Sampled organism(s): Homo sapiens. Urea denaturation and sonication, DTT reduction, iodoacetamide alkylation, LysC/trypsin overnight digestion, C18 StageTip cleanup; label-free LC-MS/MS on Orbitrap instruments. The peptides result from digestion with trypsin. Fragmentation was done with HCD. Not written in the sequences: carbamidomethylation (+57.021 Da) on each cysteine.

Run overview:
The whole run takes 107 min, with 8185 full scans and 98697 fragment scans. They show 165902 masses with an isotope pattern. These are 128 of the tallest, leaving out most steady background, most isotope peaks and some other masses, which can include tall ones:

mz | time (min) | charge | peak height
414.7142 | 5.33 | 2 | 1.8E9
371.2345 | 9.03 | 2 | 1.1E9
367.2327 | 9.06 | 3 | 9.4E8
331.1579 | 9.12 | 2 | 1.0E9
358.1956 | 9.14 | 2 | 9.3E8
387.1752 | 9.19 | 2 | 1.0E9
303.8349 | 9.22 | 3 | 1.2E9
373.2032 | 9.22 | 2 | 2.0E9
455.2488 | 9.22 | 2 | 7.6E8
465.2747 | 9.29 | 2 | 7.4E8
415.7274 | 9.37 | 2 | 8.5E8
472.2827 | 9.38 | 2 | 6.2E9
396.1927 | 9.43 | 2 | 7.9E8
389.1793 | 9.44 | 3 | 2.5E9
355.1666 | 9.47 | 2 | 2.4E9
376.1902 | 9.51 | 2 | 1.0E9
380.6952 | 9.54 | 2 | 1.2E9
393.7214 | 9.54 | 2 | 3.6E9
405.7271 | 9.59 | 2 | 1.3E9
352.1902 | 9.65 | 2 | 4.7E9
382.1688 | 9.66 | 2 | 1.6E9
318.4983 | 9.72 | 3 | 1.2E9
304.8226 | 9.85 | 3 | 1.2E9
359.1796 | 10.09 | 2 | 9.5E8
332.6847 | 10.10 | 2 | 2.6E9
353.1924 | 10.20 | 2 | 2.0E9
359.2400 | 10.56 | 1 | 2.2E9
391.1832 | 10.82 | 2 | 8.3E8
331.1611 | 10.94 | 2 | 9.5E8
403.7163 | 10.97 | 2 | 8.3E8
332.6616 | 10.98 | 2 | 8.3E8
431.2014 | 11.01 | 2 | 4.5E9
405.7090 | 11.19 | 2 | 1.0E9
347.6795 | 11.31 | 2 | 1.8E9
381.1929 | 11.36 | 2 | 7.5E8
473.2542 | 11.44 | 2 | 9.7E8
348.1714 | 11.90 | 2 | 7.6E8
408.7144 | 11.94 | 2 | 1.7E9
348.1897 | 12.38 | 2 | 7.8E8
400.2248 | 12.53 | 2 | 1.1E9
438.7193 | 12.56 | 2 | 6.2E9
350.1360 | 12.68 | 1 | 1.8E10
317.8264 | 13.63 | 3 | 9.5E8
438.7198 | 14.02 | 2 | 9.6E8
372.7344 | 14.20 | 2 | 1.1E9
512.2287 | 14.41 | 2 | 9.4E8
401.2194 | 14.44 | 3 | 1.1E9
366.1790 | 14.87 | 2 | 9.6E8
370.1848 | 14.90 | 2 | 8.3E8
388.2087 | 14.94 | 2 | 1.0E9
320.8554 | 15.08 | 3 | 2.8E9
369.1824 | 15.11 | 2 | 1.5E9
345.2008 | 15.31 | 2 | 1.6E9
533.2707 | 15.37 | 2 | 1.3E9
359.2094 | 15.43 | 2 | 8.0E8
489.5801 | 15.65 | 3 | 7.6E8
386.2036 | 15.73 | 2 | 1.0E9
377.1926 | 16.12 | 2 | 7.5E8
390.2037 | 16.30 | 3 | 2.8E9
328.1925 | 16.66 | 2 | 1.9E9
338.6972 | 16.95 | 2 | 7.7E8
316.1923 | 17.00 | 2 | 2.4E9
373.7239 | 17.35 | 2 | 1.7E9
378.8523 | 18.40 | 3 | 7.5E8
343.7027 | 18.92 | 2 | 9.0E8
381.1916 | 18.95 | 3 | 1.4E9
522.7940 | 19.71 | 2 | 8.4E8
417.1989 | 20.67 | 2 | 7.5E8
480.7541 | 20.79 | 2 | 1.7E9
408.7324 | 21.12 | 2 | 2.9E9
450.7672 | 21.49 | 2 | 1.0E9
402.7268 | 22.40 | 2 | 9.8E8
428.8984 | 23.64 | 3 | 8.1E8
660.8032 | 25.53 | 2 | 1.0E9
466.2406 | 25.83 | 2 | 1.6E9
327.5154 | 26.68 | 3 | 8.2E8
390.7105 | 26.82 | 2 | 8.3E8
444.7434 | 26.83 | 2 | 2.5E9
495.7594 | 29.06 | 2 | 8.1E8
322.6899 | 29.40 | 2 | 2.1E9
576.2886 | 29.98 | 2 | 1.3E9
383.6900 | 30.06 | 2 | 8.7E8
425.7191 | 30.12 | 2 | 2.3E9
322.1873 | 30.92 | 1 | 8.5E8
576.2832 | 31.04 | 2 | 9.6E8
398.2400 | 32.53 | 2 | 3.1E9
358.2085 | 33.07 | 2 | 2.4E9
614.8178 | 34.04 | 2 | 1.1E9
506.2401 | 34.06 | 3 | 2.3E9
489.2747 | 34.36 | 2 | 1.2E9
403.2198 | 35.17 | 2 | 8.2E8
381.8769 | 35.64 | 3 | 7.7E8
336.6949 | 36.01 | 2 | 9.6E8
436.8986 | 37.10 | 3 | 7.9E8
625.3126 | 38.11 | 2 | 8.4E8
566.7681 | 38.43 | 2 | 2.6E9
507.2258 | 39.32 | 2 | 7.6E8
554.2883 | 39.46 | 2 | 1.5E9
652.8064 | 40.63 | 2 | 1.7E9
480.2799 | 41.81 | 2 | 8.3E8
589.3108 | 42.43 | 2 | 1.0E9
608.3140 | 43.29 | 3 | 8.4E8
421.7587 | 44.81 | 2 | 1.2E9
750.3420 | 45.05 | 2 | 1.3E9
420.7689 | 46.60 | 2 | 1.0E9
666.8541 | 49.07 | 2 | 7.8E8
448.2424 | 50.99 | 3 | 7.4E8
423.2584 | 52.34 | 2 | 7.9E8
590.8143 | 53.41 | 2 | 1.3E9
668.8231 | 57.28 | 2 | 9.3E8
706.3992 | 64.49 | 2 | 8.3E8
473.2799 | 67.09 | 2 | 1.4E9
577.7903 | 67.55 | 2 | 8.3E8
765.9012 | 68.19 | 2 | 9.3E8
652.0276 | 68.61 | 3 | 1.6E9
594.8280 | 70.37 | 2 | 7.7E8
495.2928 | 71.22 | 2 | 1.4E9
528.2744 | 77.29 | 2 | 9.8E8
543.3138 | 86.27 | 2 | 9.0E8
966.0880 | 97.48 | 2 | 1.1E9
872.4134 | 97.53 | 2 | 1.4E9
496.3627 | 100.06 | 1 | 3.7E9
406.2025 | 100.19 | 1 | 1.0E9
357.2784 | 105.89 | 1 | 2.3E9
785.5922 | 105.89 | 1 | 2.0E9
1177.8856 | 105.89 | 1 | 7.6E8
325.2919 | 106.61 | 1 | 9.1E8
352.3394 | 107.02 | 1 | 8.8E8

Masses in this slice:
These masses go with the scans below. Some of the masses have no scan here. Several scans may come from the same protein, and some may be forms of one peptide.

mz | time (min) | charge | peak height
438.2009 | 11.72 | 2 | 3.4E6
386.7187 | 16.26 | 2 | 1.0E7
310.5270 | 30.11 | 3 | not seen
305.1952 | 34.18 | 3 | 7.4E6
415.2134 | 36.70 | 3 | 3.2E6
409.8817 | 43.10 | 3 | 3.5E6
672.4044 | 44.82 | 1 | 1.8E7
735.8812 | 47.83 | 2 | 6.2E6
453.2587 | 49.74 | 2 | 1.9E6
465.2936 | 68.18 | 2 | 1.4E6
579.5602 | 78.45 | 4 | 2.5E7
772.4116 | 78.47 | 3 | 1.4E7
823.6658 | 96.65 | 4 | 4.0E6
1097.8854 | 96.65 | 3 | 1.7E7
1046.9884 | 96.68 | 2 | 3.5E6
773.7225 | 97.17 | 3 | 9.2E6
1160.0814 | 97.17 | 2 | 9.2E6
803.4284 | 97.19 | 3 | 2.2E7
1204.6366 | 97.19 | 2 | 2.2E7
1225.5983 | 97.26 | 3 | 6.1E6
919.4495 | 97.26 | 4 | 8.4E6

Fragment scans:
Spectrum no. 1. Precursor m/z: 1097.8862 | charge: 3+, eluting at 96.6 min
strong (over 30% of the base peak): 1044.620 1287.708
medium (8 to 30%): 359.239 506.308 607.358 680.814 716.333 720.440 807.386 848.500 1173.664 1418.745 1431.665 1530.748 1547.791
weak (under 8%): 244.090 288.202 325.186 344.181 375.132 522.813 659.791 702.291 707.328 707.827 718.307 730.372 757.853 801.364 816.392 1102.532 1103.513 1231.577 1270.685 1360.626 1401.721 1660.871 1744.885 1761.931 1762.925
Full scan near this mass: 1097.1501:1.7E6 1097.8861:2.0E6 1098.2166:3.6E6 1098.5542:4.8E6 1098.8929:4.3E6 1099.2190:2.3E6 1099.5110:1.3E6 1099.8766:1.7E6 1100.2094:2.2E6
Peptide call: LSQTSNVDKEEEAVTIEMNEPVQLTFALR
Match probability: 99%
Protein: Proliferating cell nuclear antigen (PCNA, P12004)
Fragment assignments:
m/z 244.09: int(NE)
m/z 288.20: y2
m/z 325.19: int(PVQ)
m/z 344.18: int(TIE)
m/z 359.24: y3
m/z 375.13: int(EMN)
m/z 506.31: y4
m/z 522.81: y9²⁺
m/z 607.36: y5
m/z 680.81: b12²⁺
m/z 707.33: b13-H2O²⁺
m/z 707.83: b13-NH3²⁺
m/z 716.33: b13²⁺
m/z 720.44: y6
m/z 730.37: b7
m/z 807.39: b15-H2O²⁺
m/z 816.39: b15²⁺
m/z 848.50: y7
m/z 1044.62: y9
m/z 1102.53: b10
m/z 1173.66: y10
m/z 1231.58: b11
m/z 1270.69: y11-NH3
m/z 1287.71: y11
m/z 1360.63: b12
m/z 1401.72: y12-NH3
m/z 1418.75: y12
m/z 1431.67: b13
m/z 1547.79: y13
m/z 1660.87: y14
m/z 1761.93: y15
m/z 1762.93: y15 13C

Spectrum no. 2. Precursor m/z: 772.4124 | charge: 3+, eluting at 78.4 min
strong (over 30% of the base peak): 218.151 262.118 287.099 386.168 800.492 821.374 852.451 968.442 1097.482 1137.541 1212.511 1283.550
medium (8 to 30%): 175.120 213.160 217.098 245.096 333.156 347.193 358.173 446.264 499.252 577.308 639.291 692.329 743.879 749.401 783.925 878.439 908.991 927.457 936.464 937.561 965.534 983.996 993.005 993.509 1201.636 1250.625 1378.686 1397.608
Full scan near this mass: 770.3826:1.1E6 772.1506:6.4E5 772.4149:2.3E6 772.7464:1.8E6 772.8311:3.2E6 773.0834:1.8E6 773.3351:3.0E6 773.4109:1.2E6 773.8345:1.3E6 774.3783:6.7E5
Peptide call: DGNVLLHEMQIQHPTASLIAK
Match probability: 99%
Protein: T-complex protein 1 subunit zeta (CCT6A, P40227)
Fragment assignments:
m/z 213.16: int(VL)
m/z 218.15: y2
m/z 287.10: b3
m/z 358.17: a4
m/z 386.17: b4
m/z 499.25: b5
m/z 749.40: b7
m/z 783.93: y14²⁺
m/z 800.49: y8
m/z 852.45: y15²⁺
m/z 878.44: b8
m/z 908.99: y16²⁺
m/z 927.46: b17-H2O²⁺
m/z 936.46: b17²⁺
m/z 937.56: y9
m/z 965.53: y17²⁺
m/z 984.00: b18-H2O²⁺
m/z 993.01: b18²⁺
m/z 993.51: b18²⁺ 13C
m/z 1137.54: b10
m/z 1250.63: b11
m/z 1378.69: b12
Likely interfering peptide: FNADEFEDMVAEK [z=2] - b2 262.12, b3 333.16, y3 347.19, y4 446.26, y5 577.31, y6 692.33, y7 821.37, y8 968.44, y9 1097.48, y10 1212.51, y11 1283.55

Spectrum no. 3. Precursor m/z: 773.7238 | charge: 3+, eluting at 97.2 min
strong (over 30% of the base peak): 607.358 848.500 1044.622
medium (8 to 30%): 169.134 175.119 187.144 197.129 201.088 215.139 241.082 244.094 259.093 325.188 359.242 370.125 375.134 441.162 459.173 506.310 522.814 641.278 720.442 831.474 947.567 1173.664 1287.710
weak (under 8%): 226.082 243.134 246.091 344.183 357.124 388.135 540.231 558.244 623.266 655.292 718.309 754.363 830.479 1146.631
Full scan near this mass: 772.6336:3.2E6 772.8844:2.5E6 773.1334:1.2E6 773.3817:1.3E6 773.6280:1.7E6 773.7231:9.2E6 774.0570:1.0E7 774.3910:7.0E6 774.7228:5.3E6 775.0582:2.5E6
Against scan 1, the neutral mass is about 972.49 Da lighter. Shared peaks include that scan's y4, y5, y6, y7, y9, y9²⁺, y10 and y11. Moved by the same mass: scan 1's b11 to 259.09 (b2 here), b12 to 388.14 (b3 here), b13 to 459.17 (b4 here).
Peptide call: EEEAVTIEMNEPVQLTFALR
Match probability: 99%
Protein: Proliferating cell nuclear antigen (PCNA, P12004)
Fragment assignments:
m/z 169.13: int(PV-CO)
m/z 175.12: y1
m/z 187.14: int(TI-CO)
m/z 197.13: int(PV)
m/z 201.09: int(EA)
m/z 215.14: int(TI)
m/z 226.08: int(NE-H2O)
m/z 241.08: b2-H2O
m/z 243.13: int(IE)
m/z 244.09: int(NE)
m/z 246.09: int(MN)
m/z 259.09: b2
m/z 325.19: int(PVQ)
m/z 344.18: int(TIE)
m/z 357.12: int(EMN-H2O)
m/z 359.24: y3
m/z 370.13: b3-H2O
m/z 375.13: int(EMN)
m/z 388.14: b3
m/z 441.16: b4-H2O
m/z 459.17: b4
m/z 506.31: y4
m/z 522.81: y9²⁺
m/z 540.23: b5-H2O
m/z 558.24: b5
m/z 607.36: y5
m/z 641.28: b6-H2O
m/z 720.44: y6
m/z 754.36: b7-H2O
m/z 831.47: y7-NH3
m/z 848.50: y7
m/z 947.57: y8
m/z 1044.62: y9
m/z 1173.66: y10
m/z 1287.71: y11

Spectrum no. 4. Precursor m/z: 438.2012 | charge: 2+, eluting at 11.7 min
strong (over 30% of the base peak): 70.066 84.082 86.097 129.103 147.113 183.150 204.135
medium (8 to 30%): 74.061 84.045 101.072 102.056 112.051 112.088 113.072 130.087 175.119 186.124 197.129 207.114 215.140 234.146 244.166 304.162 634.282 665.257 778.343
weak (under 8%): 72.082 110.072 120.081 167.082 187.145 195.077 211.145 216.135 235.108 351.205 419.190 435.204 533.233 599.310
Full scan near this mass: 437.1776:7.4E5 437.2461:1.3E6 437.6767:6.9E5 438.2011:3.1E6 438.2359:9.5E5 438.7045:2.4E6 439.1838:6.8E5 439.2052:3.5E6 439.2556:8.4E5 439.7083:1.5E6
Peptide call: PLDDCQK
Match probability: 95%
Protein: Cytokine receptor-like factor 3 (CRLF3, Q8IUI8)
Fragment assignments:
m/z 70.07: immonium P
m/z 84.05: immonium Q-NH3
m/z 84.08: immonium K-NH3
m/z 86.10: immonium L/I
m/z 101.07: immonium Q
m/z 129.10: y1-H2O
m/z 130.09: y1-NH3
m/z 147.11: y1
m/z 183.15: a2
m/z 211.15: b2
m/z 435.20: y3
m/z 665.26: y5
m/z 778.34: y6

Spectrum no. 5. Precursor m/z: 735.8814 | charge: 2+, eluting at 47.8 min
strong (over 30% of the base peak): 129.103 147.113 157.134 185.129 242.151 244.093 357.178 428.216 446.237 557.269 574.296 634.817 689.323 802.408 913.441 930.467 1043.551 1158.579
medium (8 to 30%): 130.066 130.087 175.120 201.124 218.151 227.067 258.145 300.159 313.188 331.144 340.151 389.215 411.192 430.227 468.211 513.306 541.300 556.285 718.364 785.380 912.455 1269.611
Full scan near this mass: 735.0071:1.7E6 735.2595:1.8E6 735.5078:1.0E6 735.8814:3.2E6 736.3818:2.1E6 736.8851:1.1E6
Peptide call: ALQDLQLDQGNQK
Match probability: 99%
Protein: Leucine zipper transcription factor-like protein 1 (LZTFL1, Q9NQ48)
Fragment assignments:
m/z 129.10: y1-H2O
m/z 130.09: y1-NH3
m/z 147.11: y1
m/z 157.13: a2
m/z 185.13: b2
m/z 242.15: int(LQ)
m/z 244.09: int(QD)
m/z 258.15: y2-NH3
m/z 313.19: b3
m/z 357.18: int(LQD)
m/z 389.22: y3
m/z 411.19: b4-NH3
m/z 428.22: b4
m/z 446.24: y4
m/z 513.31: a5
m/z 541.30: b5
m/z 557.27: y5-NH3
m/z 574.30: y5
m/z 634.82: y11-H2O²⁺
m/z 689.32: y6
m/z 785.38: y7-NH3
m/z 802.41: y7
m/z 912.46: y8-H2O
m/z 913.44: y8-NH3
m/z 930.47: y8
m/z 1043.55: y9
m/z 1158.58: y10
m/z 1269.61: y11-NH3

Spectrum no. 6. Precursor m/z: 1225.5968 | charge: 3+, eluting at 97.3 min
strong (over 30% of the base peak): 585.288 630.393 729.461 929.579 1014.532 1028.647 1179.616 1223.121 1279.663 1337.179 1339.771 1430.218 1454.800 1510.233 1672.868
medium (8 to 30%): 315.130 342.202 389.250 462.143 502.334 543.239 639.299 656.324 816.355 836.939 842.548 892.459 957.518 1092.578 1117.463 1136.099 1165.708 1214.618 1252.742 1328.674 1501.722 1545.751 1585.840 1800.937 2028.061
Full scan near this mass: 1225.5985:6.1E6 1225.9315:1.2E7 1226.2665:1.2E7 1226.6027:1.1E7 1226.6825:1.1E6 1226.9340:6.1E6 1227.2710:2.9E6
Peptide call: DLINEACWDISSSGVNLQSMDSSHVSLVQLTLR
Match probability: 99%
Protein: Proliferating cell nuclear antigen (PCNA, P12004)
Fragment assignments:
m/z 315.13: int(NEA)
m/z 342.20: b3
m/z 389.25: y3
m/z 462.14: int(CWD)
m/z 502.33: y4
m/z 585.29: b5
m/z 630.39: y5
m/z 639.30: b6-NH3
m/z 656.32: b6
m/z 729.46: y6
m/z 816.36: b7
m/z 836.94: y15²⁺
m/z 842.55: y7
m/z 892.46: y16-NH3²⁺
m/z 929.58: y8
m/z 957.52: y17²⁺
m/z 1014.53: y18²⁺
m/z 1028.65: y9
m/z 1092.58: y20²⁺
m/z 1117.46: b9
m/z 1136.10: y21²⁺
m/z 1165.71: y10
m/z 1179.62: y22²⁺
m/z 1214.62: y23-NH3²⁺
m/z 1223.12: y23²⁺
m/z 1252.74: y11
m/z 1279.66: y24²⁺
m/z 1328.67: y25-NH3²⁺
m/z 1337.18: y25²⁺
m/z 1339.77: y12
m/z 1430.22: y26²⁺
m/z 1454.80: y13
m/z 1501.72: y27-NH3²⁺
m/z 1510.23: y27²⁺
m/z 1545.75: y28²⁺
m/z 1585.84: y14
m/z 1672.87: y15
m/z 1800.94: y16
m/z 2028.06: y18

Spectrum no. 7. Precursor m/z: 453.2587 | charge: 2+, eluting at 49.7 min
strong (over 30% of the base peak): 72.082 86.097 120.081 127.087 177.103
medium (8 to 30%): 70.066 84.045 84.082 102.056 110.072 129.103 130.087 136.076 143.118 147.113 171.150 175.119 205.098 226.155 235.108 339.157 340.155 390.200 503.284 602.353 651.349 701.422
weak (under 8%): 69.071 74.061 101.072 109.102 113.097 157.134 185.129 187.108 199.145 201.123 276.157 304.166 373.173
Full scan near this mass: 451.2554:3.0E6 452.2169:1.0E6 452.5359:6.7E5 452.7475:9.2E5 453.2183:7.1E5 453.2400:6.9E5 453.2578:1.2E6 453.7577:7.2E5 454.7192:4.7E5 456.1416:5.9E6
Peptide call: GFVVINQ(+0.98)K
Match probability: 98%
Protein: T-complex protein 1 subunit zeta (CCT6A, P40227) (or a close relative)
Fragment assignments:
m/z 72.08: immonium V
m/z 84.08: immonium K-NH3
m/z 86.10: immonium L/I
m/z 120.08: immonium F
m/z 129.10: y1-H2O
m/z 130.09: y1-NH3
m/z 147.11: y1
m/z 171.15: int(VV-CO)
m/z 177.10: a2
m/z 199.15: int(VV)
m/z 205.10: b2
m/z 276.16: y2
m/z 304.17: b3
m/z 373.17: y3-NH3
m/z 390.20: y3
m/z 503.28: y4
m/z 602.35: y5
m/z 701.42: y6

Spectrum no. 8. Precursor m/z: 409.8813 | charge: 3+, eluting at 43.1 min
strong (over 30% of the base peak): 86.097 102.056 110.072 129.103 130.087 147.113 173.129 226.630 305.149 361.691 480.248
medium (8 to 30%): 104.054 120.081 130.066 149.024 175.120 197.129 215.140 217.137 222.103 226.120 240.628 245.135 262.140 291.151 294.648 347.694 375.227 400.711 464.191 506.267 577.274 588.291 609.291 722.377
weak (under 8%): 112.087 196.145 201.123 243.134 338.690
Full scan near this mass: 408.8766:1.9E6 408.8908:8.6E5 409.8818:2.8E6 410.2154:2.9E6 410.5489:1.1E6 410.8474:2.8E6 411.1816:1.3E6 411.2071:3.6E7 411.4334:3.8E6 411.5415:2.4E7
Peptide call: RWHELMLDK
Match probability: 99%
Protein: Acid ceramidase (ASAH1, Q13510)
Fragment assignments:
m/z 86.10: immonium L/I
m/z 102.06: immonium E
m/z 104.05: immonium M
m/z 110.07: immonium H
m/z 112.09: immonium R-NH3
m/z 129.10: y1-H2O
m/z 130.09: y1-NH3
m/z 147.11: y1
m/z 215.14: int(EL-CO)
m/z 240.63: b3²⁺
m/z 243.13: int(EL)
m/z 262.14: y2
m/z 305.15: b4²⁺
m/z 361.69: b5²⁺
m/z 375.23: y3
m/z 480.25: b3
m/z 506.27: y4
m/z 609.29: b4
m/z 722.38: b5

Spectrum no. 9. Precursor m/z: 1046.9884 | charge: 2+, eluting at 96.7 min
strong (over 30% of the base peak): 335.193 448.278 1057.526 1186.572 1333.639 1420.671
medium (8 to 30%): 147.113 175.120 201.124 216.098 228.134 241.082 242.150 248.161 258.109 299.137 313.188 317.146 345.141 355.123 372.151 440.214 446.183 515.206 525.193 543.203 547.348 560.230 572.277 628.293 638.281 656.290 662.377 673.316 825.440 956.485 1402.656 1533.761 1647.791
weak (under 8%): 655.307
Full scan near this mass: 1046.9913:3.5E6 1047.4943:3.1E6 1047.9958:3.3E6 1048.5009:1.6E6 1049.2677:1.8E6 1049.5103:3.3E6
Peptide call: TSQENISFETMYDVLSTK
Match probability: 99%
Protein: Acid ceramidase (ASAH1, Q13510)
Fragment assignments:
m/z 147.11: y1
m/z 201.12: int(IS)
m/z 216.10: int(SQ)
m/z 228.13: int(NI)
m/z 248.16: y2
m/z 258.11: int(QE)
m/z 299.14: b3-H2O
m/z 317.15: b3
m/z 335.19: y3
m/z 345.14: int(SQE)
m/z 372.15: int(QEN)
m/z 446.18: b4
m/z 448.28: y4
m/z 543.20: b5-NH3
m/z 547.35: y5
m/z 560.23: b5
m/z 655.31: b6-H2O
m/z 656.29: b6-NH3
m/z 662.38: y6
m/z 673.32: b6
m/z 825.44: y7
m/z 956.49: y8
m/z 1057.53: y9
m/z 1186.57: y10
m/z 1333.64: y11
m/z 1402.66: y12-H2O
m/z 1420.67: y12
m/z 1533.76: y13
m/z 1647.79: y14

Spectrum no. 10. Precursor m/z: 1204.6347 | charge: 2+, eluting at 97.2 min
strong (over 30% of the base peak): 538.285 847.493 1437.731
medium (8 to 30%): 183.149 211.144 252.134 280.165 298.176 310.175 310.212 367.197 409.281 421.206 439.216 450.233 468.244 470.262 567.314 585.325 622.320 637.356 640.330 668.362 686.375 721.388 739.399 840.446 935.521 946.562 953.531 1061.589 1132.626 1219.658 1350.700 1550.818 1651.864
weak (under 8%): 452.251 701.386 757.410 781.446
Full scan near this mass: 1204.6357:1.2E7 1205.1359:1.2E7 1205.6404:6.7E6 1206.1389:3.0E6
Peptide call: ATPLSSTVTLSMSADVPLVVEYK
Match probability: 99%
Protein: Proliferating cell nuclear antigen (PCNA, P12004)
Fragment assignments:
m/z 183.15: int(PL-CO)
m/z 211.14: int(PL)
m/z 252.13: b3-H2O
m/z 280.17: int(PLS-H2O)
m/z 298.18: int(PLS)
m/z 310.18: y2
m/z 310.21: int(VPL)
m/z 409.28: int(VPLV)
m/z 421.21: y3-H2O
m/z 439.22: y3
m/z 452.25: b5-H2O
m/z 470.26: b5
m/z 538.29: y4
m/z 585.33: int(PLSSTV)
m/z 637.36: y5
m/z 640.33: b7-H2O
m/z 701.39: int(PLVVEY)
m/z 739.40: b8-H2O
m/z 757.41: b8
m/z 840.45: b9-H2O
m/z 847.49: y7
m/z 946.56: y8
m/z 953.53: b10-H2O
m/z 1061.59: y9
m/z 1132.63: y10
m/z 1219.66: y11
m/z 1350.70: y12
m/z 1437.73: y13
m/z 1550.82: y14
m/z 1651.86: y15

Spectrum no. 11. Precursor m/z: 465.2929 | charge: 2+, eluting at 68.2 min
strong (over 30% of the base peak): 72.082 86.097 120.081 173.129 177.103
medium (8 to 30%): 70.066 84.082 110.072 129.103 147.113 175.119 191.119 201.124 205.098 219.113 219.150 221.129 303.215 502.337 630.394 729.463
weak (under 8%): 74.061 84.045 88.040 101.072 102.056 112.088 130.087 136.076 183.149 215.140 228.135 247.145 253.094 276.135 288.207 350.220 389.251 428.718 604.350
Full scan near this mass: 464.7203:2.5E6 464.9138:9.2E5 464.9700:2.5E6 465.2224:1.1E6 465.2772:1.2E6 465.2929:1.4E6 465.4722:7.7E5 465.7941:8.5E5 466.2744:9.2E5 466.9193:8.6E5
Compared with scan 6, this peptide measures about 2745.20 Da lighter. Shared peaks include that scan's y3, y4, y5 and y6.
Peptide call: SLVQLTLR
Match probability: 99%
Protein: Proliferating cell nuclear antigen (PCNA, P12004)
Fragment assignments:
m/z 72.08: immonium V
m/z 74.06: immonium T
m/z 84.05: immonium Q-NH3
m/z 86.10: immonium L/I
m/z 101.07: immonium Q
m/z 112.09: immonium R-NH3
m/z 173.13: a2
m/z 175.12: y1
m/z 201.12: b2
m/z 288.21: y2
m/z 389.25: y3
m/z 502.34: y4
m/z 630.39: y5
m/z 729.46: y6

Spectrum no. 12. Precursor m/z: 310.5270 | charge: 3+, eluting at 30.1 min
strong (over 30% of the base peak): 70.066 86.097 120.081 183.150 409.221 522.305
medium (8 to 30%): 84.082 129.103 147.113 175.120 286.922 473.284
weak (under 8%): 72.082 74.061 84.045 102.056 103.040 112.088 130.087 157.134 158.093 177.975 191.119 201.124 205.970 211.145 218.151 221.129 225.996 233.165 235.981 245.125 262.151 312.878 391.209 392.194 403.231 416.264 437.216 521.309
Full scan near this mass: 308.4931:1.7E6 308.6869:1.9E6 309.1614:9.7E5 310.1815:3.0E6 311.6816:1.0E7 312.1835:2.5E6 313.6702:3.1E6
Peptide call: LKDELIAK
Match probability: 75%
Protein: N(6)-adenosine-methyltransferase non-catalytic subunit METTL14 (METTL14, Q9HCE5), if the peptide is right
Fragment assignments:
m/z 74.06: y1²⁺
m/z 84.05: immonium E-H2O
m/z 84.08: immonium K-NH3
m/z 86.10: immonium L/I
m/z 102.06: immonium E
m/z 129.10: y1-H2O
m/z 130.09: y1-NH3
m/z 147.11: y1
m/z 201.12: y2-NH3
m/z 218.15: y2

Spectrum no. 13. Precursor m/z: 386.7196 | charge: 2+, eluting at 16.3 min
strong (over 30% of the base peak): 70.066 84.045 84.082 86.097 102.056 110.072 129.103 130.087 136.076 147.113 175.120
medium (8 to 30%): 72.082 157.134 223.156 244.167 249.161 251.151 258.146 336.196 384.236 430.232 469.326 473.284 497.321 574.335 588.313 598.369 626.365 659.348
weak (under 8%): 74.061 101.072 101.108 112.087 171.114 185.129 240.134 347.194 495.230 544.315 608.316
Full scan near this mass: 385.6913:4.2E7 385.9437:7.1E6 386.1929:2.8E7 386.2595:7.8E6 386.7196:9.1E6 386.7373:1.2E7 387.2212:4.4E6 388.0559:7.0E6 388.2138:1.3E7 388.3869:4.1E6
Peptide call: LADQAVR
Match probability: 65%
Fragment assignments:
m/z 72.08: immonium V
m/z 84.05: immonium Q-NH3
m/z 86.10: immonium L/I
m/z 101.07: immonium Q
m/z 112.09: immonium R-NH3
m/z 157.13: a2
m/z 175.12: y1
m/z 185.13: b2
m/z 473.28: y4
m/z 588.31: y5
m/z 659.35: y6

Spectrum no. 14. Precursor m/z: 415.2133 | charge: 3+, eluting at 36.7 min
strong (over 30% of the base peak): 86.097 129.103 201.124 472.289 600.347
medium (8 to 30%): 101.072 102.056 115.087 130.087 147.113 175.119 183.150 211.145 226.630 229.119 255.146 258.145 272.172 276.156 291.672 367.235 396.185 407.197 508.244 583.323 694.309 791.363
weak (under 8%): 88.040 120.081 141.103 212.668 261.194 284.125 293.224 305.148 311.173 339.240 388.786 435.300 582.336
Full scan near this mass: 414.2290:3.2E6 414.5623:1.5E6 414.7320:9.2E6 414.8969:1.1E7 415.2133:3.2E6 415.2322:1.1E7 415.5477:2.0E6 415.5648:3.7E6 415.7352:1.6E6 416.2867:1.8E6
Peptide call: RWHELM(+15.99)LDK
Match probability: 75%
Other possibilities: IPGYDPEPVEK, probability 10%
More than one sequence is compatible with the scan.
Protein: Acid ceramidase (ASAH1, Q13510), if the peptide is right
Fragment assignments under the best match:
m/z 86.10: immonium L/I
m/z 88.04: immonium D
m/z 102.06: immonium E
m/z 129.10: y1-H2O
m/z 130.09: y1-NH3
m/z 147.11: y1
m/z 305.15: b4²⁺

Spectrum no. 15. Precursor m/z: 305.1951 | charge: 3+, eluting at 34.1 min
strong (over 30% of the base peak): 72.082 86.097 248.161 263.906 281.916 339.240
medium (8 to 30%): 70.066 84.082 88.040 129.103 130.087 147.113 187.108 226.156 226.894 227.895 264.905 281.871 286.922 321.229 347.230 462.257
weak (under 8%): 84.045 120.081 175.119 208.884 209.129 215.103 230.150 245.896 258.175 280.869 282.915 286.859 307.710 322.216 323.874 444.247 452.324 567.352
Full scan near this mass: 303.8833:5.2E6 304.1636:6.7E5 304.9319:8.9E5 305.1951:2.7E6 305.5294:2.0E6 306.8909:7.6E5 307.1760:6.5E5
Peptide call: KPILDVTK
Match probability: 99%
Protein: Leucine zipper transcription factor-like protein 1 (LZTFL1, Q9NQ48)
Fragment assignments:
m/z 70.07: immonium P
m/z 72.08: immonium V
m/z 84.08: immonium K-NH3
m/z 86.10: immonium L/I
m/z 88.04: immonium D
m/z 129.10: y1-H2O
m/z 130.09: y1-NH3
m/z 147.11: y1
m/z 187.11: int(DV-CO)
m/z 209.13: b2-NH3
m/z 215.10: int(DV)
m/z 226.16: b2
m/z 230.15: y2-H2O
m/z 248.16: y2
m/z 321.23: b3-H2O
m/z 322.22: b3-NH3
m/z 339.24: b3
m/z 347.23: y3
m/z 444.25: y4-H2O
m/z 452.32: b4
m/z 462.26: y4
m/z 567.35: b5

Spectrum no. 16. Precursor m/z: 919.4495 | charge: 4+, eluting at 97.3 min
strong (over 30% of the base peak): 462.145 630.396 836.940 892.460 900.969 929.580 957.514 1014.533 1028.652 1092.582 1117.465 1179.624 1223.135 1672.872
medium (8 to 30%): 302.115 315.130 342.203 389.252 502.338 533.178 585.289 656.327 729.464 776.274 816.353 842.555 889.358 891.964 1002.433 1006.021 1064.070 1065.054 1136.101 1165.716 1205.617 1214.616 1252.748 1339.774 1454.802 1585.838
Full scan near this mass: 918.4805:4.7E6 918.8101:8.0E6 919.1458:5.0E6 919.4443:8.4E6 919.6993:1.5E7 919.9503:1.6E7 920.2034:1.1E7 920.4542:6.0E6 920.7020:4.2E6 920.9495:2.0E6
Same neutral mass as scan 6, at another charge and at about the same time. The peaks in common include scan 6's y14, y15, y15²⁺, y17²⁺, y18²⁺, y20²⁺, y21²⁺ and y23²⁺.
Peptide call: DLINEACWDISSSGVNLQSMDSSHVSLVQLTLR
Match probability: 99%
Protein: Proliferating cell nuclear antigen (PCNA, P12004)
Fragment assignments:
m/z 302.12: int(WD)
m/z 315.13: int(NEA)
m/z 342.20: b3
m/z 389.25: y3
m/z 462.15: int(CWD)
m/z 502.34: y4
m/z 585.29: b5
m/z 630.40: y5
m/z 656.33: b6
m/z 729.46: y6
m/z 816.35: b7
m/z 836.94: y15²⁺
m/z 842.56: y7
m/z 891.96: y16-H2O²⁺
m/z 892.46: y16-NH3²⁺
m/z 900.97: y16²⁺
m/z 929.58: y8
m/z 957.51: y17²⁺
m/z 1002.43: b8
m/z 1006.02: y18-NH3²⁺
m/z 1014.53: y18²⁺
m/z 1028.65: y9
m/z 1064.07: y19²⁺
m/z 1092.58: y20²⁺
m/z 1117.47: b9
m/z 1136.10: y21²⁺
m/z 1165.72: y10
m/z 1214.62: y23-NH3²⁺
m/z 1223.14: y23²⁺
m/z 1252.75: y11
m/z 1339.77: y12
m/z 1454.80: y13
m/z 1585.84: y14
m/z 1672.87: y15

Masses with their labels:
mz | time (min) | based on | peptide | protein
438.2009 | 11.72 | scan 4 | PLDDCQK | CRLF3
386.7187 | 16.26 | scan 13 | LADQAVR (uncertain) | -
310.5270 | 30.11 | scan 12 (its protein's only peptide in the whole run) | LKDELIAK (uncertain) | METTL14, if the peptide is right (rests on one peptide)
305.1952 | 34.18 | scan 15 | KPILDVTK | LZTFL1
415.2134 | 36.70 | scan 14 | RWHELM(+15.99)LDK (uncertain) | ASAH1, if the peptide is right
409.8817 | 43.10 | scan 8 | RWHELMLDK | ASAH1
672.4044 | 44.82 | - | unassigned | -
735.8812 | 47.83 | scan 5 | ALQDLQLDQGNQK | LZTFL1
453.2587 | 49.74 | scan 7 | GFVVINQ(+0.98)K | CCT6A (or a close relative)
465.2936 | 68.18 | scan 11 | SLVQLTLR | PCNA
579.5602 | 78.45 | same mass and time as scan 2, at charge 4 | DGNVLLHEMQIQHPTASLIAK | CCT6A
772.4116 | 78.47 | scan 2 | DGNVLLHEMQIQHPTASLIAK | CCT6A
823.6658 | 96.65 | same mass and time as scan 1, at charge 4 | LSQTSNVDKEEEAVTIEMNEPVQLTFALR | PCNA
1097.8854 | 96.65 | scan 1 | LSQTSNVDKEEEAVTIEMNEPVQLTFALR | PCNA
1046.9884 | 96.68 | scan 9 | TSQENISFETMYDVLSTK | ASAH1
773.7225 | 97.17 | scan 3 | EEEAVTIEMNEPVQLTFALR | PCNA
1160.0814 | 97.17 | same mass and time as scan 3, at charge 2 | EEEAVTIEMNEPVQLTFALR | PCNA
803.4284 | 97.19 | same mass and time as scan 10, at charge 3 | ATPLSSTVTLSMSADVPLVVEYK | PCNA
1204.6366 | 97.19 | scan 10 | ATPLSSTVTLSMSADVPLVVEYK | PCNA
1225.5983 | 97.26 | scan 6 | DLINEACWDISSSGVNLQSMDSSHVSLVQLTLR | PCNA
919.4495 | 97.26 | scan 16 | DLINEACWDISSSGVNLQSMDSSHVSLVQLTLR | PCNA

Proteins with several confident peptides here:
- Scans 1, 3, 6, 10, 11 and 16: 5 peptides of Proliferating cell nuclear antigen (PCNA, P12004). These scans cover residues 21-53, 182-210 and 218-240 of its 261 residues.
- Scans 2 and 7: 2 peptides of T-complex protein 1 subunit zeta (CCT6A, P40227). These scans cover residues 59-79 and 288-295 of its 531 residues. 1 of the peptides could also come from a close relative.
- Scans 5 and 15: 2 peptides of Leucine zipper transcription factor-like protein 1 (LZTFL1, Q9NQ48). These scans cover residues 128-135 and 188-200 of its 299 residues.
- Scans 8 and 9: 2 peptides of Acid ceramidase (ASAH1, Q13510). These scans cover residues 61-69 and 344-361 of its 395 residues. Scan 14 may belong here too.